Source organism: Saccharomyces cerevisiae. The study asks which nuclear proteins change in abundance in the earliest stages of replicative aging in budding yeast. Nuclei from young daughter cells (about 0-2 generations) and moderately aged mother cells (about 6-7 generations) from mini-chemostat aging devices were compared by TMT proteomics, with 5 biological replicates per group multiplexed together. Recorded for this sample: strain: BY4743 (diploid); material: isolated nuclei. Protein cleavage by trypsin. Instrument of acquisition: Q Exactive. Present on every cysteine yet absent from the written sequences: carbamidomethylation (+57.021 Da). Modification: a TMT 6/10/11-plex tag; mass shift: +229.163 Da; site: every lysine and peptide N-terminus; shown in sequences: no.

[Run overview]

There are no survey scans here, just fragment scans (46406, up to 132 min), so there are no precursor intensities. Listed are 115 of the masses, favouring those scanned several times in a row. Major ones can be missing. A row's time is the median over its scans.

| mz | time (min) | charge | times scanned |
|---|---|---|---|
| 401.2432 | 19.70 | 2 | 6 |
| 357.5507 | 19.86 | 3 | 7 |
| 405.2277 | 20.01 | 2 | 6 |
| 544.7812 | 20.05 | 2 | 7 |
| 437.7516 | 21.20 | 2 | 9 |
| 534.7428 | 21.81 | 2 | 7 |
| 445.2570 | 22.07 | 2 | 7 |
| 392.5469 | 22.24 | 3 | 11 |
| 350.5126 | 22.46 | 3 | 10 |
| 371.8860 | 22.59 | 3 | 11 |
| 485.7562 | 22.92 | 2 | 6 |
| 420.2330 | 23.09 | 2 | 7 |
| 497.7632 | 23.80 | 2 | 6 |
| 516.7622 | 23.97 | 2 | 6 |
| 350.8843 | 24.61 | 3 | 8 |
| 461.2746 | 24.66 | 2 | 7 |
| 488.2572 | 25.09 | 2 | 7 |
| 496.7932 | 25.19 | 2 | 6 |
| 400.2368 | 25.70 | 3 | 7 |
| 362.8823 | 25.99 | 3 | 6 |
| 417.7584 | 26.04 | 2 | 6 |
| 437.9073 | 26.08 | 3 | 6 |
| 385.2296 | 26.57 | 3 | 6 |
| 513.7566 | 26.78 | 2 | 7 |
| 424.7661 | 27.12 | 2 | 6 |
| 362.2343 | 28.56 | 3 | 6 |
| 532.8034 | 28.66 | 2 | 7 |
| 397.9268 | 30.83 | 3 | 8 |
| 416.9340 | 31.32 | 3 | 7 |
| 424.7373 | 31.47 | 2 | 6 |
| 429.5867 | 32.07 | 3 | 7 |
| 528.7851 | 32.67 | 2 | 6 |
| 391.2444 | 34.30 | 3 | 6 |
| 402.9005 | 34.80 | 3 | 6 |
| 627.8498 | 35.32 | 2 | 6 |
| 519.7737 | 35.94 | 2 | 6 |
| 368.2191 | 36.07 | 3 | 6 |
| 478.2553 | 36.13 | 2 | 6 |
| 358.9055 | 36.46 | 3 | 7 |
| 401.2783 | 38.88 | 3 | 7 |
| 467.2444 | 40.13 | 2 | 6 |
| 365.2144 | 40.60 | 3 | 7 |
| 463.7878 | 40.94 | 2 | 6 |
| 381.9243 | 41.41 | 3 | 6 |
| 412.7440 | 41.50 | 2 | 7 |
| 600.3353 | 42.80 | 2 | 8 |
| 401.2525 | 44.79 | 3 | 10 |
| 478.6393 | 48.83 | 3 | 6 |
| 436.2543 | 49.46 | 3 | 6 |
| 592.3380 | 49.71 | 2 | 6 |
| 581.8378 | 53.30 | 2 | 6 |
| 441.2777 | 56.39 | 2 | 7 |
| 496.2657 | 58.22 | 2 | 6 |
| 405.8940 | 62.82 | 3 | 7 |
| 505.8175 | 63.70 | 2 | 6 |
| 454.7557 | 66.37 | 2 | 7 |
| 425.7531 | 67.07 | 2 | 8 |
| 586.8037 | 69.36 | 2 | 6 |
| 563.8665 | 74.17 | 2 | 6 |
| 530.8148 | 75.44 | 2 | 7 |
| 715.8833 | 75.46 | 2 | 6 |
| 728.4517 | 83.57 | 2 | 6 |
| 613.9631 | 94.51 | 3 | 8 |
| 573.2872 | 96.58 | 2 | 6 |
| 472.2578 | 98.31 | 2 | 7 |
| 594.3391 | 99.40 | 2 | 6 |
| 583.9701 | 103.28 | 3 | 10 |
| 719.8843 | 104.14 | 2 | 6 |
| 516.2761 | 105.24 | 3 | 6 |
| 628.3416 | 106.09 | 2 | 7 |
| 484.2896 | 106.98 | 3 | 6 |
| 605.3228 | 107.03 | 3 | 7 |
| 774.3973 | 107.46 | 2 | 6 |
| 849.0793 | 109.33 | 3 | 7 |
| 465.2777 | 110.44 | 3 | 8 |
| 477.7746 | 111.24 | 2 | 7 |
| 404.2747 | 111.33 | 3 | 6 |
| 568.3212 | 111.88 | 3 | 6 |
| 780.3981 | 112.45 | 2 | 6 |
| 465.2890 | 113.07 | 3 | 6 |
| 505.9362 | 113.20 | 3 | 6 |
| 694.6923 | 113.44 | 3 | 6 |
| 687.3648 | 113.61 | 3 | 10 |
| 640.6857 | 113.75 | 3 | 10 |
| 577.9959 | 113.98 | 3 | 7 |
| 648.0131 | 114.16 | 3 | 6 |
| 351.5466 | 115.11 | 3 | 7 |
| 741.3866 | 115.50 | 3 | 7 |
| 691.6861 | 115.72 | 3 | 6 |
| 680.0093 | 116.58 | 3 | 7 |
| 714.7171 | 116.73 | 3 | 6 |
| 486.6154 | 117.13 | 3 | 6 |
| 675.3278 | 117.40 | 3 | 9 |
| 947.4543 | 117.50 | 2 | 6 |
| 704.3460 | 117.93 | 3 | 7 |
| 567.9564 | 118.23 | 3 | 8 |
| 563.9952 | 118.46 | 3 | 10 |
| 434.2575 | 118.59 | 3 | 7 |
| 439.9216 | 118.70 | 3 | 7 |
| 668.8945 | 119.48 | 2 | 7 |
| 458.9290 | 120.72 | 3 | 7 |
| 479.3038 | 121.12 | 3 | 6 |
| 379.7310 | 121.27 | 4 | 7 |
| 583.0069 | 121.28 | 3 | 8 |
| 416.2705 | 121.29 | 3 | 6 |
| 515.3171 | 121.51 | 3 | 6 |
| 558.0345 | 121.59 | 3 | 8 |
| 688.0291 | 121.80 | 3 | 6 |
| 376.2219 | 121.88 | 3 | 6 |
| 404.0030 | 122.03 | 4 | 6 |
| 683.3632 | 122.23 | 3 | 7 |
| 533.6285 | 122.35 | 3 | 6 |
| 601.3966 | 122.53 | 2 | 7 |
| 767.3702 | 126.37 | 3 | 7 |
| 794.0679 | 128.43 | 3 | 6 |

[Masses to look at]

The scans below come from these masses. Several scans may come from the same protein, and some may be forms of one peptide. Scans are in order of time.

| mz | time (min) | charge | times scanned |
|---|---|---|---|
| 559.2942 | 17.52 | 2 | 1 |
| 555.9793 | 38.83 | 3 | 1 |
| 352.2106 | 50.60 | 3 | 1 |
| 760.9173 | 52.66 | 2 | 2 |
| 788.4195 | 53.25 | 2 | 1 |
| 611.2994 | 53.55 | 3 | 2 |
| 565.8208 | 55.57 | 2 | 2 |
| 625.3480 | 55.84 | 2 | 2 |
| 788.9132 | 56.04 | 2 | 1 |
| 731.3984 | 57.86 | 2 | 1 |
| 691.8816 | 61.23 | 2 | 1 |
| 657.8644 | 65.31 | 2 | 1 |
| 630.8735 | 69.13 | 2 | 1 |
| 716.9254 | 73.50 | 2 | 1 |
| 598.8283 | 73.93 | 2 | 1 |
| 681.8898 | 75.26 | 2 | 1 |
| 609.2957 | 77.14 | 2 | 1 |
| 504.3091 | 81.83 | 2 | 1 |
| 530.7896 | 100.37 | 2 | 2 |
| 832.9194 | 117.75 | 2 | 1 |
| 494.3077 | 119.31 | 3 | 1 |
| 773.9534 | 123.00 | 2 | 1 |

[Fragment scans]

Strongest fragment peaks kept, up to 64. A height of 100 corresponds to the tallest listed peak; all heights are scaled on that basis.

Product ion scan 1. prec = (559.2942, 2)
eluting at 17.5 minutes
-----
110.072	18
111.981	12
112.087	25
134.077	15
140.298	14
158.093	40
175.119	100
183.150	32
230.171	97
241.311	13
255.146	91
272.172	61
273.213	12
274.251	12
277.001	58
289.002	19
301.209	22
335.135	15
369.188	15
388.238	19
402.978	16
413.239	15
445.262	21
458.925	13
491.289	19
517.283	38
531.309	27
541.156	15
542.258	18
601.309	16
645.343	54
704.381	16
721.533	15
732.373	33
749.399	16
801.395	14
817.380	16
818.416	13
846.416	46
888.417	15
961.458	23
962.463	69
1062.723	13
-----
Fragment ions: y1 = 175.119, y2 = 272.172, y5 = 601.309, y7 = 817.380, b1 = 301.209, b2 = 388.238, b3 = 517.283, b4 = 645.343, b5 = 732.373, b6 = 846.416, y1-NH3 = 158.093, y2-NH3 = 255.146, y3-NH3 = 369.188, a1 = 273.213, a5 = 704.381, R-NH3 immonium = 112.087, cleaved tag = 230.171
Top candidate: ASEQSNPR - 99%
Source protein: High-affinity glutamine permease (GNP1, P48813)

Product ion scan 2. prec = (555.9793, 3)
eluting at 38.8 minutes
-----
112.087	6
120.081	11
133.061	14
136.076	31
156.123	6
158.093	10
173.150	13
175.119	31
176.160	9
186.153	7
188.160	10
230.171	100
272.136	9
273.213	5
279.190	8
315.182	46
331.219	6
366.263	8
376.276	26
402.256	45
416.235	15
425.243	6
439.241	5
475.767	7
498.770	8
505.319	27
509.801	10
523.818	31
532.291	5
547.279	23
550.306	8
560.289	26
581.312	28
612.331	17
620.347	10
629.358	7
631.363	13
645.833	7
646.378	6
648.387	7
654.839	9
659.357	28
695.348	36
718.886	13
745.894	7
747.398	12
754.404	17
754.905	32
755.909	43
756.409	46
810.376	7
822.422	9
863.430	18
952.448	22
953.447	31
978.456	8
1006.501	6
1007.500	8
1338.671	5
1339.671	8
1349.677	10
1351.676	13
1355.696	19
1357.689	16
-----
Fragment ions: y1 = 376.276, y2 = 505.319, y3 = 620.347, y5 = 863.430, y6 = 978.456, b1 = 331.219, b3 2+ = 402.256, b6 2+ = 581.312, b7 2+ = 645.833, y7-H2O 2+ = 659.357, prec-NH3 3+ = 550.306, cleaved tag = 230.171
Top candidate: TKDNEDEK - 99%
Source protein: Nucleolar protein 13 (NOP13, P53883)

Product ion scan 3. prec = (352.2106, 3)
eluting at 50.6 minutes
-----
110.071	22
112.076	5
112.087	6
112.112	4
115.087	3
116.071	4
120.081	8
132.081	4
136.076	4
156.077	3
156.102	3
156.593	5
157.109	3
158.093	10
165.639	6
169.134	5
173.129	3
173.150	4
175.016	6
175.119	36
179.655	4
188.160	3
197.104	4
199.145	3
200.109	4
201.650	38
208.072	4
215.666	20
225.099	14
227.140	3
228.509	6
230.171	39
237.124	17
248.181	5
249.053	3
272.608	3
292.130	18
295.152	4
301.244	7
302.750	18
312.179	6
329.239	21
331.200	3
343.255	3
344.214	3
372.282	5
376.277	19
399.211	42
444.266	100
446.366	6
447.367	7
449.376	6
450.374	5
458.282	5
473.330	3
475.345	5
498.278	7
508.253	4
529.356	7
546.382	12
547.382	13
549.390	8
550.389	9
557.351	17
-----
Fragment ions: y1 = 175.119, y2 = 312.179, y2 2+ = 156.593, y3 = 399.211, y3 2+ = 200.109, y4 = 498.278, b1 = 329.239, b2 = 444.266, b3 = 557.351, y1-H2O = 157.109, y1-NH3 = 158.093, y2-NH3 = 295.152, a1 = 301.244, a3 = 529.356, internal SH-CO = 197.104, internal SH = 225.099, H immonium = 110.071, R-NH3 immonium = 112.087, cleaved tag = 230.171
Top candidate: VDLVSHR - 95%
Source protein: High-affinity glutamine permease (GNP1, P48813)

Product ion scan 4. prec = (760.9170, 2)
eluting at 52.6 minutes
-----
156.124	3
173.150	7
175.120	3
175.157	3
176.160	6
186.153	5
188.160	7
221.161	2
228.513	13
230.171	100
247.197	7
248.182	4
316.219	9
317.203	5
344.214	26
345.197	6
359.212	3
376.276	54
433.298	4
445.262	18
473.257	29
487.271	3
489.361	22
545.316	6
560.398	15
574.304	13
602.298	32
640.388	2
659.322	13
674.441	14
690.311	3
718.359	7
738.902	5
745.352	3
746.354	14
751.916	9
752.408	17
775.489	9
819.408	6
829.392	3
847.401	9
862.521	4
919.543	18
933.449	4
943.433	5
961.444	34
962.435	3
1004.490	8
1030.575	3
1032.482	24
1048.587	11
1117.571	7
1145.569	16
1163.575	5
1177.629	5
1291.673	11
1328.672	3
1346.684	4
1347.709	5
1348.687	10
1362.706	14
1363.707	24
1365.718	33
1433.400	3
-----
Fragment ions: y1 = 376.276, y2 = 489.361, y3 = 560.398, y4 = 674.441, y5 = 775.489, y6 = 862.521, y7 = 919.543, y8 = 1048.587, y9 = 1177.629, b1 = 344.214, b2 = 473.257, b3 = 602.298, b4 = 659.322, b5 = 746.354, b6 = 847.401, b7 = 961.444, b8 = 1032.482, b9 = 1145.569, y8-H2O = 1030.575, b6-H2O = 829.392, b7-H2O = 943.433, a1 = 316.219, a2 = 445.262, a3 = 574.304, a5 = 718.359, a6 = 819.408, a7 = 933.449, a8 = 1004.490, a9 = 1117.571, prec-H2O 2+ = 751.916, prec-NH3 2+ = 752.408, cleaved tag = 230.171
Top candidate: NEEGSTNALK - 99%
Source protein: Nucleolar protein 13 (NOP13, P53883)

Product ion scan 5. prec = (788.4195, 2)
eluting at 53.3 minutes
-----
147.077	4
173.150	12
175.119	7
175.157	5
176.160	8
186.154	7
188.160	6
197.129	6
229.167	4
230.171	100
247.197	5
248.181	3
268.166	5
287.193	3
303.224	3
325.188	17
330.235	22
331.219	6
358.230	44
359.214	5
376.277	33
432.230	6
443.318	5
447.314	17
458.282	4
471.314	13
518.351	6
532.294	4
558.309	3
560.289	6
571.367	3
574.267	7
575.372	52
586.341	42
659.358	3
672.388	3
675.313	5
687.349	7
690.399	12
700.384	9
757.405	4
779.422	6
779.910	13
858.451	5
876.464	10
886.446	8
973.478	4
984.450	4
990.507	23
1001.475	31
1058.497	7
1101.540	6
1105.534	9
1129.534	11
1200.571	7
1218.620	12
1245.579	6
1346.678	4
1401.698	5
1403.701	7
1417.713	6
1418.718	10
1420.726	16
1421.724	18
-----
Fragment ions: y1 = 376.277, y2 = 447.314, y3 = 518.351, y4 = 575.372, y5 = 690.399, y7 = 876.464, y8 = 990.507, y9 = 1105.534, y10 = 1218.620, b1 = 358.230, b2 = 471.314, b3 = 586.341, b4 = 700.384, b5 = 757.405, b6 = 886.446, b7 = 1001.475, b8 = 1058.497, b9 = 1129.534, b10 = 1200.571, y5-H2O = 672.388, y7-H2O = 858.451, y8-NH3 = 973.478, b7-NH3 = 984.450, a1 = 330.235, a2 = 443.318, a9 = 1101.540, prec-H2O 2+ = 779.422, prec-NH3 2+ = 779.910, cleaved tag = 230.171
Top candidate: QLDNGEDGAAK - 99%
Source protein: DNA topoisomerase 2 (TOP2, P06786)

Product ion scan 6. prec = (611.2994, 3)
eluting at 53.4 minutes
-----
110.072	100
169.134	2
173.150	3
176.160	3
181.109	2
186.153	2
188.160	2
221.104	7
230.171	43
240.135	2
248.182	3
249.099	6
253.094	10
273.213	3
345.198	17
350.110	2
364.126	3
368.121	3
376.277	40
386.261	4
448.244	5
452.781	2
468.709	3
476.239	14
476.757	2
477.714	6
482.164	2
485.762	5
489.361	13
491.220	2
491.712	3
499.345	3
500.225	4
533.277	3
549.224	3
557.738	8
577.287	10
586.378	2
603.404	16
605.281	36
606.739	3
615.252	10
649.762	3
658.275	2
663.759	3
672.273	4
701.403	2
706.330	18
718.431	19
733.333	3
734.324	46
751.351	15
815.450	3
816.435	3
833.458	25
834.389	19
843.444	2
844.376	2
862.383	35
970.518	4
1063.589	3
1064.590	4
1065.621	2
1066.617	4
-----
Fragment ions: y1 = 376.277, y2 = 489.361, y3 = 603.404, y4 = 718.431, y5 = 833.458, y6 = 970.518, y6 2+ = 485.762, b1 = 345.198, b2 = 476.239, b3 = 605.281, b4 = 734.324, b5 = 862.383, b6 2+ = 500.225, b7 2+ = 557.738, b8 2+ = 615.252, b9 2+ = 672.273, y3-NH3 = 586.378, y4-NH3 = 701.403, y5-H2O = 815.450, y5-NH3 = 816.435, y6-H2O 2+ = 476.757, b5-H2O = 844.376, b6-H2O 2+ = 491.220, b6-NH3 2+ = 491.712, b7-NH3 2+ = 549.224, b8-NH3 2+ = 606.739, b9-NH3 2+ = 663.759, a2 = 448.244, a3 = 577.287, a4 = 706.330, a5 = 834.389, internal HD = 253.094, internal HDD = 368.121, internal HDDN = 482.164, H immonium = 110.072, cleaved tag = 230.171
Top candidate: DMEEQHDDNIK - 99%
Source protein: DNA topoisomerase 2 (TOP2, P06786)

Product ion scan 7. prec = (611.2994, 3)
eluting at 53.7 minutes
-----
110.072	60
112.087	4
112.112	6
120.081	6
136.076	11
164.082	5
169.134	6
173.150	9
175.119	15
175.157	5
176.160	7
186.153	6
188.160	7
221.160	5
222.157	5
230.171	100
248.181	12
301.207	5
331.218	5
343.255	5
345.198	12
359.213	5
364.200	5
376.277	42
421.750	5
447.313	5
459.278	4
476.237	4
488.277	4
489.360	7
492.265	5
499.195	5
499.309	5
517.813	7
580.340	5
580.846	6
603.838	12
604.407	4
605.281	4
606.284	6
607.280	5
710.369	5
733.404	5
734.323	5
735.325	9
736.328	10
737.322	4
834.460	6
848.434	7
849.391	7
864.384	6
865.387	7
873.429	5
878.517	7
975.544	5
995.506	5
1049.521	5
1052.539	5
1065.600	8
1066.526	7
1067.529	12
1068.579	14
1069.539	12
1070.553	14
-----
Same precursor as scan 6 and at about the same time. Recurring here: scan 6's b1, b2, b3, b4, y1 and y2.
Fragment ions: y1 = 376.277, y2 = 489.360, b1 = 345.198, b2 = 476.237, b3 = 605.281, b4 = 734.323, H immonium = 110.072, cleaved tag = 230.171
Top candidate: DMEEQHDDNIK - 99%
Source protein: DNA topoisomerase 2 (TOP2, P06786)

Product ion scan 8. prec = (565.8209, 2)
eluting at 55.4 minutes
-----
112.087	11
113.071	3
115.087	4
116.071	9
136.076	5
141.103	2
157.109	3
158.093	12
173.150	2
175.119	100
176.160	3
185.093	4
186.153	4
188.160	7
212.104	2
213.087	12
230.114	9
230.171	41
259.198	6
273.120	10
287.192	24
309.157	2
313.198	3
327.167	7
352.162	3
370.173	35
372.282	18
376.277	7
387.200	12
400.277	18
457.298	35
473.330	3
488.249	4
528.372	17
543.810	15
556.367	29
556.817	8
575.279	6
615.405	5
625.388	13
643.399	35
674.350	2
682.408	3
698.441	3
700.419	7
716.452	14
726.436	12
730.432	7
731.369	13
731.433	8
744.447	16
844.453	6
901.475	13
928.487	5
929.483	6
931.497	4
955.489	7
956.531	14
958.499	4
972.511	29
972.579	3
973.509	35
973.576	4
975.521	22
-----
Fragment ions: y1 = 175.119, y3 = 387.200, y4 = 488.249, y5 = 575.279, y6 = 674.350, y7 = 731.369, y8 = 844.453, b1 = 287.192, b2 = 400.277, b3 = 457.298, b4 = 556.367, b5 = 643.399, b6 = 744.447, b8 = 956.531, y1-H2O = 157.109, y1-NH3 = 158.093, y2-NH3 = 273.120, y3-NH3 = 370.173, b5-H2O = 625.388, b6-H2O = 726.436, a1 = 259.198, a2 = 372.282, a4 = 528.372, a5 = 615.405, a6 = 716.452, prec-H2O 2+ = 556.817, internal PD-CO = 185.093, internal PD = 213.087, R-NH3 immonium = 112.087, cleaved tag = 230.171
Top candidate: GLGVSTPDR - 99%
Source protein: Branched-chain-amino-acid aminotransferase, cytosolic (BAT2, P47176)

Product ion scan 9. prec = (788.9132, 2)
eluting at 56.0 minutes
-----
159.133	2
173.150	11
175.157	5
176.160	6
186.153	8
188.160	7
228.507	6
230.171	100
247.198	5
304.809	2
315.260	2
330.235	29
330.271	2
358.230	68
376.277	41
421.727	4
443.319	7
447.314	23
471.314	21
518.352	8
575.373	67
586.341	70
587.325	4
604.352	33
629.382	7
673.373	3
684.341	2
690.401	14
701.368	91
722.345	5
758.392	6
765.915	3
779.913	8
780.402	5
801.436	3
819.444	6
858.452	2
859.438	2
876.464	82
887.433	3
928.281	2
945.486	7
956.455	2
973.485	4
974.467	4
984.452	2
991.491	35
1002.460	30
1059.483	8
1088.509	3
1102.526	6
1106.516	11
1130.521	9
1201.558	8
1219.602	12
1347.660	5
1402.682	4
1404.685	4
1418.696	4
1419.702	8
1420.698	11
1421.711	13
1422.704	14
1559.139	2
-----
Compared with scan 5, the neutral mass is about 0.99 Da heavier. The peaks in common include scan 5's b2, b3, y1, y2, y3, y4, y5 and y7. Moved by the same mass: that scan's b4 to 701.368, b5 to 758.392, b6 to 887.433, b7 to 1002.460, b8 to 1059.483.
Fragment ions: y1 = 376.277, y2 = 447.314, y3 = 518.352, y4 = 575.373, y5 = 690.401, y6 = 819.444, y7 = 876.464, y8 = 991.491, y9 = 1106.516, y10 = 1219.602, b1 = 358.230, b2 = 471.314, b3 = 586.341, b4 = 701.368, b5 = 758.392, b6 = 887.433, b7 = 1002.460, b8 = 1059.483, b9 = 1130.521, b10 = 1201.558, y5-NH3 = 673.373, y6-H2O = 801.436, y7-H2O = 858.452, y7-NH3 = 859.438, y8-H2O = 973.485, y8-NH3 = 974.467, y9-H2O = 1088.509, b4-NH3 = 684.341, b7-H2O = 984.452, a1 = 330.235, a2 = 443.319, a9 = 1102.526, prec-H2O 2+ = 779.913, prec-NH3 2+ = 780.402, cleaved tag = 230.171
Top candidate: QLDN[+0.9840]GEDGAAK - 99%
Source protein: DNA topoisomerase 2 (TOP2, P06786)

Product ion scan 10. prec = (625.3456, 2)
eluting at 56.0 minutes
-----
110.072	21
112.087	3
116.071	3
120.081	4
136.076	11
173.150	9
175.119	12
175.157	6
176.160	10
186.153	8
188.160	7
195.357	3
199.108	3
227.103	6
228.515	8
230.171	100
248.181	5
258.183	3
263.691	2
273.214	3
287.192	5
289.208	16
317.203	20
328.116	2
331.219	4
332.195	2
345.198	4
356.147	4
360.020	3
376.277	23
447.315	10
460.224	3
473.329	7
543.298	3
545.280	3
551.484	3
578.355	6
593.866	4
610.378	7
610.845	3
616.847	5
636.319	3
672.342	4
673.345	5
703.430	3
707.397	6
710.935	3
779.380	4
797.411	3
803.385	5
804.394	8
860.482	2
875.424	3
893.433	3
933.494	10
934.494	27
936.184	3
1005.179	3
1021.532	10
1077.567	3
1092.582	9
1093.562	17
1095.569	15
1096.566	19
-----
Fragment ions: y1 = 376.277, y2 = 447.315, y3 = 578.355, y4 = 707.397, y6 = 933.494, b1 = 317.203, b3 = 543.298, b4 = 672.342, b5 = 803.385, y4-H2O 2+ = 345.198, a1 = 289.208, internal PEE = 356.147, cleaved tag = 230.171
Top candidate: SPEEMAK - 95%
Source protein: DNA topoisomerase 2 (TOP2, P06786)

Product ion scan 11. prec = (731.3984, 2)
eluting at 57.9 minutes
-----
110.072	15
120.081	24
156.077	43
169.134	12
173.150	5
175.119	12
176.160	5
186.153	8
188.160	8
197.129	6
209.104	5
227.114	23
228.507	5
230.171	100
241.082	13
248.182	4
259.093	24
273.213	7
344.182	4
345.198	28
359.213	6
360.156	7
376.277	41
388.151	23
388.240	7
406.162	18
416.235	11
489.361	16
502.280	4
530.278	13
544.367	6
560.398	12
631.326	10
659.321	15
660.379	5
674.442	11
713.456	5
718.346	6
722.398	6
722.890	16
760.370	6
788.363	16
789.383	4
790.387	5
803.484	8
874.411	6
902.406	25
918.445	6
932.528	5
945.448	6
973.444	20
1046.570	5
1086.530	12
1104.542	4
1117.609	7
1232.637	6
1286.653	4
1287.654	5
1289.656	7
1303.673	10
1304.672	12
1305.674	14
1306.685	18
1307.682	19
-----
Fragment ions: y1 = 376.277, y2 = 489.361, y3 = 560.398, y4 = 674.442, y5 = 803.484, y6 = 932.528, y7 = 1046.570, y8 = 1117.609, b1 = 345.198, b2 = 416.235, b3 = 530.278, b4 = 659.321, b5 = 788.363, b6 = 902.406, b7 = 973.444, b8 = 1086.530, a2 = 388.240, a3 = 502.280, a4 = 631.326, a5 = 760.370, a6 = 874.411, a7 = 945.448, prec-H2O 2+ = 722.398, prec-NH3 2+ = 722.890, cleaved tag = 230.171
Top candidate: DANEENALK - 99%
Source protein: DNA topoisomerase 2 (TOP2, P06786)

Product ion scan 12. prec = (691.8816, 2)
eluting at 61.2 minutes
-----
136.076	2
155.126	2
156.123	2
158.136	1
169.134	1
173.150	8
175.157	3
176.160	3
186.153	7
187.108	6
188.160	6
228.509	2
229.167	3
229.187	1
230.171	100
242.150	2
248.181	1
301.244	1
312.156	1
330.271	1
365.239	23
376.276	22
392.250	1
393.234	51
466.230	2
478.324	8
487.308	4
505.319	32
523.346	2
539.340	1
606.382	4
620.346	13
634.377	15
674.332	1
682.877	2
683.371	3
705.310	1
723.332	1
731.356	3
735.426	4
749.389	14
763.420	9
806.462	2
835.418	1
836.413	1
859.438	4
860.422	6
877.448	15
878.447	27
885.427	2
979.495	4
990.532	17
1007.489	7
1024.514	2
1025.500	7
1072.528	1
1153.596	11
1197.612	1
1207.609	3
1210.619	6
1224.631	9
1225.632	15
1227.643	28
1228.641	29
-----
Fragment ions: y1 = 376.276, y2 = 505.319, y3 = 620.346, y4 = 749.389, y5 = 877.448, y6 = 990.532, b1 = 393.234, b3 = 634.377, b4 = 763.420, b5 = 878.447, b6 = 1007.489, y2-H2O = 487.308, y5-H2O = 859.438, a1 = 365.239, a2 = 478.324, a3 = 606.382, a4 = 735.426, a6 = 979.495, prec-H2O 2+ = 682.877, prec-NH3 2+ = 683.371, internal IQ = 242.150, Y immonium = 136.076, cleaved tag = 230.171
Top candidate: YIQEDEK - 99%
Source protein: DNA topoisomerase 2 (TOP2, P06786)

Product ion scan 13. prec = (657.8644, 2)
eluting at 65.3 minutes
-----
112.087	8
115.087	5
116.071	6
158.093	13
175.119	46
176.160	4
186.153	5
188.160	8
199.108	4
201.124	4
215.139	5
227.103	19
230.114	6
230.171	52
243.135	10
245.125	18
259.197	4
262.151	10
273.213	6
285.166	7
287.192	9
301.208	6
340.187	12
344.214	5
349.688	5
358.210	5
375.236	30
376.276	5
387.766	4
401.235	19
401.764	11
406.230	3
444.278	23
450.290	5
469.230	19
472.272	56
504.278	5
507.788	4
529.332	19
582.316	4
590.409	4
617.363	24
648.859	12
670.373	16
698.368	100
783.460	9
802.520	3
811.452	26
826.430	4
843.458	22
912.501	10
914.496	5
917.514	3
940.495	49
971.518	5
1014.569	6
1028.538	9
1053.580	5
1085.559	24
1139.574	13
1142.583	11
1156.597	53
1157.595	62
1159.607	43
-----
Fragment ions: y1 = 175.119, y2 = 262.151, y3 = 375.236, y4 = 504.278, y5 = 617.363, y7 = 843.458, y8 = 914.496, y9 = 971.518, y10 = 1028.538, b1 = 287.192, b2 = 344.214, b3 = 401.235, b4 = 472.272, b6 = 698.368, b7 = 811.452, b8 = 940.495, b9 = 1053.580, y1-NH3 = 158.093, y2-NH3 = 245.125, y3-NH3 = 358.210, y7-NH3 = 826.430, a1 = 259.197, a4 = 444.278, a6 = 670.373, a7 = 783.460, a8 = 912.501, prec-H2O 2+ = 648.859, internal PE-CO = 199.108, internal IS = 201.124, internal EI-CO = 215.139, internal PE = 227.103, internal EI = 243.135, internal PEI = 340.187, internal PEIE = 469.230, internal PEIEI = 582.316, R-NH3 immonium = 112.087, cleaved tag = 230.171
Top candidate: GGGAPEIEISR - 99%
Source protein: T-complex protein 1 subunit delta (CCT4, P39078)

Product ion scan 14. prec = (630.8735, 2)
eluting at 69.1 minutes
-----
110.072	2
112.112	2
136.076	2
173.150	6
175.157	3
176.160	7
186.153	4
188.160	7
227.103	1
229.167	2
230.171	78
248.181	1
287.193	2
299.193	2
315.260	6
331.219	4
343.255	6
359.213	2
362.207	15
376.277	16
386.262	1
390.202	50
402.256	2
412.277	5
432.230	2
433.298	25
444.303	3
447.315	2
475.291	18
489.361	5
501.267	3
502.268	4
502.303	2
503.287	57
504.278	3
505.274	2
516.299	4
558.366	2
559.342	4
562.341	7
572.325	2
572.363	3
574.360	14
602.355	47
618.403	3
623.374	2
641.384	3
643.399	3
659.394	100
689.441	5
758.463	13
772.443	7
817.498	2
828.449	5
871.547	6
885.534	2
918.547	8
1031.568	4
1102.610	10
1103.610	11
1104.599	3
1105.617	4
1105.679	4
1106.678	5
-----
Fragment ions: y1 = 376.277, y2 = 433.298, y3 = 562.341, y4 = 659.394, y5 = 758.463, y6 = 871.547, b1 = 390.202, b2 = 503.287, b3 = 602.355, b5 = 828.449, y4-H2O = 641.384, a1 = 362.207, a2 = 475.291, a3 = 574.360, internal PE = 227.103, cleaved tag = 230.171
Top candidate: CLVPEGK - 90%
Source protein: Branched-chain-amino-acid aminotransferase, cytosolic (BAT2, P47176)

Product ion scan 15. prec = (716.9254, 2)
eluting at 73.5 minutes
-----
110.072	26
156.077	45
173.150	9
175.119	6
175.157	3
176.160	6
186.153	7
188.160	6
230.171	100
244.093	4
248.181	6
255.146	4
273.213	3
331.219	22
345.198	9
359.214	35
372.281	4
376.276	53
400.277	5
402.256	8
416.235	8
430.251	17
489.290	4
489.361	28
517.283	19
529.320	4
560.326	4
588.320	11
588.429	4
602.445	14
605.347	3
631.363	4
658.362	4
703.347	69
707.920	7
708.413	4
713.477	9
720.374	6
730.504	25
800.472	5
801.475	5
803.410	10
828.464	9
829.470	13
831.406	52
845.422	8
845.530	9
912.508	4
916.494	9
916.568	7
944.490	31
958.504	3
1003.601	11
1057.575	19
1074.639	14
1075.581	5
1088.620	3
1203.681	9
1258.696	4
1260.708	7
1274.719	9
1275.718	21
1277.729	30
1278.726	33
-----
Fragment ions: y1 = 376.276, y2 = 489.361, y3 = 602.445, y4 = 730.504, y5 = 845.530, y6 = 916.568, y7 = 1003.601, y8 = 1074.639, b1 = 359.214, b2 = 430.251, b3 = 517.283, b4 = 588.320, b5 = 703.347, b6 = 831.406, b7 = 944.490, b8 = 1057.575, y4-NH3 = 713.477, a1 = 331.219, a2 = 402.256, a3 = 489.290, a4 = 560.326, a6 = 803.410, a7 = 916.494, prec-H2O 2+ = 707.920, prec-NH3 2+ = 708.413, internal DQ = 244.093, cleaved tag = 230.171
Top candidate: EASADQILK - 99%
Source protein: DNA topoisomerase 2 (TOP2, P06786)

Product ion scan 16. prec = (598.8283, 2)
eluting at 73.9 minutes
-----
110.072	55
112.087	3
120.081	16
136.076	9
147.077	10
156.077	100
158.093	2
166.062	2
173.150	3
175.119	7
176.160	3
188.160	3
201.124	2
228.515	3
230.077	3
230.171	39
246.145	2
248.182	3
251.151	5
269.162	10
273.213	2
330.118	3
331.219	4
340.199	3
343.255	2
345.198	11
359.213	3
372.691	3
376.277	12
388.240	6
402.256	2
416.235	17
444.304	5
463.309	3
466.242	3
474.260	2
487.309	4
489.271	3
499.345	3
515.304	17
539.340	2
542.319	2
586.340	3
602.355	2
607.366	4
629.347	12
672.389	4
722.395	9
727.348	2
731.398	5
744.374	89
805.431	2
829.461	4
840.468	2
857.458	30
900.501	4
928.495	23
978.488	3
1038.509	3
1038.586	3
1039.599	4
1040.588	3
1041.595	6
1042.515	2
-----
Fragment ions: y1 = 156.077, y2 = 269.162, y3 = 340.199, b1 = 345.198, b2 = 416.235, b3 = 515.304, b4 = 629.347, b5 = 744.374, b6 = 857.458, b7 = 928.495, y2-H2O = 251.151, b5-NH3 = 727.348, a2 = 388.240, a3 = 487.309, a6 = 829.461, a7 = 900.501, internal ND = 230.077, H immonium = 110.072, cleaved tag = 230.171
Top candidate: DAVNDLALH - 99%
Source protein: T-complex protein 1 subunit delta (CCT4, P39078)

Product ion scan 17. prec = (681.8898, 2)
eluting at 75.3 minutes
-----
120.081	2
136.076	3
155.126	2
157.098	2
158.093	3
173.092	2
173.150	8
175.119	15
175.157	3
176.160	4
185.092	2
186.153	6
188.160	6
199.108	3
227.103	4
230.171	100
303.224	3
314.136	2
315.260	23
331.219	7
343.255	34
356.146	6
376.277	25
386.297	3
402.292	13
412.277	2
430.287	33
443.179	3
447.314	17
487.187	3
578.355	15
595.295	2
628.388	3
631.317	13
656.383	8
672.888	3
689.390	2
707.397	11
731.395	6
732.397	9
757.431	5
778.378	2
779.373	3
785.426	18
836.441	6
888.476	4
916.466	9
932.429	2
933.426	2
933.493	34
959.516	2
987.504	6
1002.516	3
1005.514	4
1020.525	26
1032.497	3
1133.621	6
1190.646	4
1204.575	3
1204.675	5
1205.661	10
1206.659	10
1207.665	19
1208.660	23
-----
Relative to scan 10, the neutral mass is about 113.09 Da heavier. Shared peaks include that scan's y1, y2, y3, y4 and y6. Shifted by that mass: that scan's b1 to 430.287 (b2 here), b3 to 656.383 (b4 here), b4 to 785.426 (b5 here), b5 to 916.466 (b6 here).
Fragment ions: y1 = 376.277, y2 = 447.314, y3 = 578.355, y4 = 707.397, y5 = 836.441, y6 = 933.493, y7 = 1020.525, b1 = 343.255, b2 = 430.287, b4 = 656.383, b5 = 785.426, b6 = 916.466, b7 = 987.504, y4-H2O = 689.390, y7-H2O = 1002.516, b2-H2O = 412.277, a1 = 315.260, a2 = 402.292, a4 = 628.388, a5 = 757.431, a6 = 888.476, prec-H2O 2+ = 672.888, internal SP-CO = 157.098, internal SP = 185.092, internal PE-CO = 199.108, internal PE = 227.103, internal SPE = 314.136, internal PEE = 356.146, internal SPEE = 443.179, internal PEEM = 487.187, cleaved tag = 230.171
Top candidate: LSPEEMAK - 99%
Source protein: DNA topoisomerase 2 (TOP2, P06786)

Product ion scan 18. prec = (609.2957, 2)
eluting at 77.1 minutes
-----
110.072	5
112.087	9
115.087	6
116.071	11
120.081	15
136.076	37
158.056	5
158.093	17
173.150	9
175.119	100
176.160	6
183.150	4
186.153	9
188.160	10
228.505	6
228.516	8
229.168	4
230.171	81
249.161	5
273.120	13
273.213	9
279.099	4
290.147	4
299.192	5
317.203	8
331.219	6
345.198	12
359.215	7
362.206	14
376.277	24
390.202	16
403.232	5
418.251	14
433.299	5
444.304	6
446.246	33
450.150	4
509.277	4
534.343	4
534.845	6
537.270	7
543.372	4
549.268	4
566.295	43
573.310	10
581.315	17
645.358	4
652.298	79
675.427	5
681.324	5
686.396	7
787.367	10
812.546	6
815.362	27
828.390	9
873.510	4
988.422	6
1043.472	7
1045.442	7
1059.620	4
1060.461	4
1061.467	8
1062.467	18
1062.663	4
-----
Fragment ions: y1 = 175.119, y2 = 290.147, y3 = 403.232, y4 = 566.295, y5 = 681.324, y6 = 828.390, b1 = 390.202, b2 = 537.270, b3 = 652.298, b4 = 815.362, b6 = 1043.472, y1-NH3 = 158.093, y2-NH3 = 273.120, y4-NH3 = 549.268, a1 = 362.206, a2 = 509.277, a4 = 787.367, internal DY = 279.099, R-NH3 immonium = 112.087, F immonium = 120.081, Y immonium = 136.076, cleaved tag = 230.171
Top candidate: CFDYIDR - 99%
Source protein: High-affinity glutamine permease (GNP1, P48813)

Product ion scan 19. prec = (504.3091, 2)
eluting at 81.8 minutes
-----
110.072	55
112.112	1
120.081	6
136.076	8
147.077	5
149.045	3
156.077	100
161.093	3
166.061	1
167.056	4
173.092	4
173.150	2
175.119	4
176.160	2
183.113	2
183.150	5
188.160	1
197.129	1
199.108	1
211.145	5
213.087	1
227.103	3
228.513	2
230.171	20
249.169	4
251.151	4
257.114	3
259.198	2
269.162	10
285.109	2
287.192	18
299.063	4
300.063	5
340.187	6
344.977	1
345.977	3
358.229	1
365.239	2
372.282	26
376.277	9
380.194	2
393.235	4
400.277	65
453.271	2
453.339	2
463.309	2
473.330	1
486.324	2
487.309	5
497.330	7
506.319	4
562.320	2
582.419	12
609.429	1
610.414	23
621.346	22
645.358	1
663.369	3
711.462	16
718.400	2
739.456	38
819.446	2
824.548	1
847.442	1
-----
Fragment ions: y1 = 156.077, y2 = 269.162, b1 = 287.192, b2 = 400.277, b3 = 497.330, b4 = 610.414, b5 = 739.456, y2-H2O = 251.151, y3-H2O = 380.194, a1 = 259.198, a2 = 372.282, a4 = 582.419, a5 = 711.462, internal IP-CO = 183.150, internal IP = 211.145, internal PIE = 340.187, internal IPIE = 453.271, H immonium = 110.072, cleaved tag = 230.171
Top candidate: GIPIEIH - 98%
Source protein: DNA topoisomerase 2 (TOP2, P06786)

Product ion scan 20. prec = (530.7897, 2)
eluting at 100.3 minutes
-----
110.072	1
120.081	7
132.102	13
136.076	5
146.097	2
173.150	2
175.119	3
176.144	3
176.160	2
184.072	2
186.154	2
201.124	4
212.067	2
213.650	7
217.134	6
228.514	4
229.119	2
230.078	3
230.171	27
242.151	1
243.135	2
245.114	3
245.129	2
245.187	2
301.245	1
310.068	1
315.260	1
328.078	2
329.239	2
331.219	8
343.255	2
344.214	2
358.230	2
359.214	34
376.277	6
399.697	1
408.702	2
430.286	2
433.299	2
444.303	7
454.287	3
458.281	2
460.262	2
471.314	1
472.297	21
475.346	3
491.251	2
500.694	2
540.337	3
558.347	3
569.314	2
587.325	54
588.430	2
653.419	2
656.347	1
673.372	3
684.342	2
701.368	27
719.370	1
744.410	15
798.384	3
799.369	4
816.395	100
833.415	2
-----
Fragment ions: y1 = 132.102, y2 = 245.187, b1 = 359.214, b2 = 472.297, b3 = 587.325, b4 = 701.368, b5 = 816.395, b2-H2O = 454.287, b3-H2O = 569.314, b4-NH3 = 684.342, b5-H2O = 798.384, b5-NH3 = 799.369, a1 = 331.219, a2 = 444.303, a4 = 673.372, internal LD-CO = 201.124, internal LD = 229.119, internal DN = 230.078, cleaved tag = 230.171
Top candidate: ELDNDIL - 99%
Source protein: DNA topoisomerase 2 (TOP2, P06786)

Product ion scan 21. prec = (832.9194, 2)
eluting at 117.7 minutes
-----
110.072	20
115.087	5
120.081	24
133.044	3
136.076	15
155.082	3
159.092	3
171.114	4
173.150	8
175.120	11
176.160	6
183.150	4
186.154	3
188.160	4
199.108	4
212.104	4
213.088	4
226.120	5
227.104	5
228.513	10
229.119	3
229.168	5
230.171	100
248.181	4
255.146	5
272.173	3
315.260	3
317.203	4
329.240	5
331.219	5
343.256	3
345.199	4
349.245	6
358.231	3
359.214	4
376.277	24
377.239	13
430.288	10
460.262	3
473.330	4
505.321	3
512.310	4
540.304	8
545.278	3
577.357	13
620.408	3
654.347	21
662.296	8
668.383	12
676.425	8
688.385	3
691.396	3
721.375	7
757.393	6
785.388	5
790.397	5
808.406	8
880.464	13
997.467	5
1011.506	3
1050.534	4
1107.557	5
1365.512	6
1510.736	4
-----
Fragment ions: y1 = 376.277, y2 = 505.321, y3 = 668.383, y5 = 880.464, y6 = 1011.506, b1 = 377.239, b2 = 540.304, b3 = 654.347, b4 = 785.388, b6 = 997.467, a1 = 349.245, a2 = 512.310, a4 = 757.393, F immonium = 120.081, Y immonium = 136.076, cleaved tag = 230.171
Top candidate: FYNMPDYEK - 99%
Source protein: DNA topoisomerase 2 (TOP2, P06786)

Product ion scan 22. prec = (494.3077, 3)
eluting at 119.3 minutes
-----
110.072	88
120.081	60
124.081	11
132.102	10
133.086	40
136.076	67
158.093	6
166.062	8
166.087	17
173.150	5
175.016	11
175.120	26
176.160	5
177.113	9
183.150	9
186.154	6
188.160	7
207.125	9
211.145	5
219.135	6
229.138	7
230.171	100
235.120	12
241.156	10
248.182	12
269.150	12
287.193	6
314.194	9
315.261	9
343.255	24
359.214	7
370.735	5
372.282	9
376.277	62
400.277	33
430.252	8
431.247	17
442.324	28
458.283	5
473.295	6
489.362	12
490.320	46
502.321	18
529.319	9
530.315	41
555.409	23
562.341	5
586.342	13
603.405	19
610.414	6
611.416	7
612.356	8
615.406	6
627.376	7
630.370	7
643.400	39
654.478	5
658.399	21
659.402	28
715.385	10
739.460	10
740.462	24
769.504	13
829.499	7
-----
Fragment ions: y1 = 376.277, y2 = 490.320, y3 = 627.376, y3 2+ = 314.194, y4 = 740.462, y4 2+ = 370.735, b1 = 287.193, b2 = 400.277, b4 = 610.414, b5 = 739.460, y2-NH3 = 473.295, a2 = 372.282, H immonium = 110.072, cleaved tag = 230.171, b4 isotope = 611.416
Top candidate: GIPIEIHNK via the M+2 peak - 99%
Source protein: DNA topoisomerase 2 (TOP2, P06786)

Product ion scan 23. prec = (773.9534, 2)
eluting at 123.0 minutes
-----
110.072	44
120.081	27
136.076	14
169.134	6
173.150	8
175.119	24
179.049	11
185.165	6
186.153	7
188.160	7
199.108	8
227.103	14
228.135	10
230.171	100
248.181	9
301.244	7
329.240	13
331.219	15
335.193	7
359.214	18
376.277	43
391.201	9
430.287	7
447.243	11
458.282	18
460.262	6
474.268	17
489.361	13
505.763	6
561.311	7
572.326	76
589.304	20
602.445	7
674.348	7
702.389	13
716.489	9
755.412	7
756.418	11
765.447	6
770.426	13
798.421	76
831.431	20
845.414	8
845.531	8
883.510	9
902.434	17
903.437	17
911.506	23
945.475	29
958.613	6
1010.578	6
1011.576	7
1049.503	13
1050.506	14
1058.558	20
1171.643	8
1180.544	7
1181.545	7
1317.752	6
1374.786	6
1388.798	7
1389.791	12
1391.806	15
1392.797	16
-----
Fragment ions: y1 = 376.277, y2 = 489.361, y3 = 602.445, y4 = 716.489, y5 = 845.531, y6 = 958.613, b1 = 359.214, b2 = 460.262, b3 = 589.304, b4 = 702.389, b5 = 831.431, b6 = 945.475, b7 = 1058.558, b8 = 1171.643, a1 = 331.219, a3 = 561.311, prec-NH3 2+ = 765.447, cleaved tag = 230.171
Top candidate: ETELENLLK - 99%
Source protein: DNA topoisomerase 2 (TOP2, P06786)
Probably co-isolated: VENPEIVQMFGGNAEGLER, 3+, precursor 773.39. Ions: y1 = 175.119, b2 = 458.282, y4 = 474.268, b3 = 572.326, y6 = 674.348, b5 = 798.421, y8 = 845.414, y9 = 902.434, b6 = 911.506, b7 = 1010.578, y10 = 1049.503, y11 = 1180.544

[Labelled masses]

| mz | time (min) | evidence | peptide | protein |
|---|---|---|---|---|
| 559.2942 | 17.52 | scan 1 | ASEQSNPR | GNP1 |
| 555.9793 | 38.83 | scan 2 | TKDNEDEK | NOP13 |
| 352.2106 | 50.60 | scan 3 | VDLVSHR | GNP1 |
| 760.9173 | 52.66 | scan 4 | NEEGSTNALK | NOP13 |
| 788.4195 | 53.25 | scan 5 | QLDNGEDGAAK | TOP2 |
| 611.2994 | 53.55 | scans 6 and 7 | DMEEQHDDNIK | TOP2 |
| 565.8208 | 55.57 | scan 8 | GLGVSTPDR | BAT2 |
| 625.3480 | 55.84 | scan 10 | SPEEMAK | TOP2 |
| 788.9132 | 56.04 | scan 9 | QLDN[+0.9840]GEDGAAK | TOP2 |
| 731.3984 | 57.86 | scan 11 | DANEENALK | TOP2 |
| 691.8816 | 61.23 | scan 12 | YIQEDEK | TOP2 |
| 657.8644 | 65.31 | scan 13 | GGGAPEIEISR | CCT4 |
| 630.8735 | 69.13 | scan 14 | CLVPEGK | BAT2 |
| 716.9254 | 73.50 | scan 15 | EASADQILK | TOP2 |
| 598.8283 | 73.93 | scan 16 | DAVNDLALH | CCT4 |
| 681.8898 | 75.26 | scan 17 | LSPEEMAK | TOP2 |
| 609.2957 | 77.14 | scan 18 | CFDYIDR | GNP1 |
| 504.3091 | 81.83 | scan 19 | GIPIEIH | TOP2 |
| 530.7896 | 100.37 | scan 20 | ELDNDIL | TOP2 |
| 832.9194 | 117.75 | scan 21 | FYNMPDYEK | TOP2 |
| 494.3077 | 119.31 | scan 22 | GIPIEIHNK via the M+2 peak | TOP2 |
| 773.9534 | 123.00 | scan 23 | ETELENLLK | TOP2 |

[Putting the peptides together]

- Scans 1, 3 and 18: 3 peptides of High-affinity glutamine permease (GNP1, P48813). These scans cover residues 365-372, 472-478 and 624-630 of its 663 residues.
- Scans 2 and 4: 2 peptides of Nucleolar protein 13 (NOP13, P53883). These scans cover residues 149-156 and 289-298 of its 403 residues.
- Scans 5, 6, 7, 9, 10, 11, 12, 15, 17, 19, 20, 21, 22 and 23: 12 peptides of DNA topoisomerase 2 (TOP2, P06786). These scans cover residues 103-111, 210-216, 263-273, 405-413, 483-491, 578-586, 805-811, 932-942, 947-954 and 1140-1148 of its 1428 residues.
- Scans 8 and 14: 2 peptides of Branched-chain-amino-acid aminotransferase, cytosolic (BAT2, P47176). These scans cover residues 131-137 and 153-161 of its 376 residues.
- Scans 13 and 16: 2 peptides of T-complex protein 1 subunit delta (CCT4, P39078). These scans cover residues 295-303 and 413-423 of its 528 residues.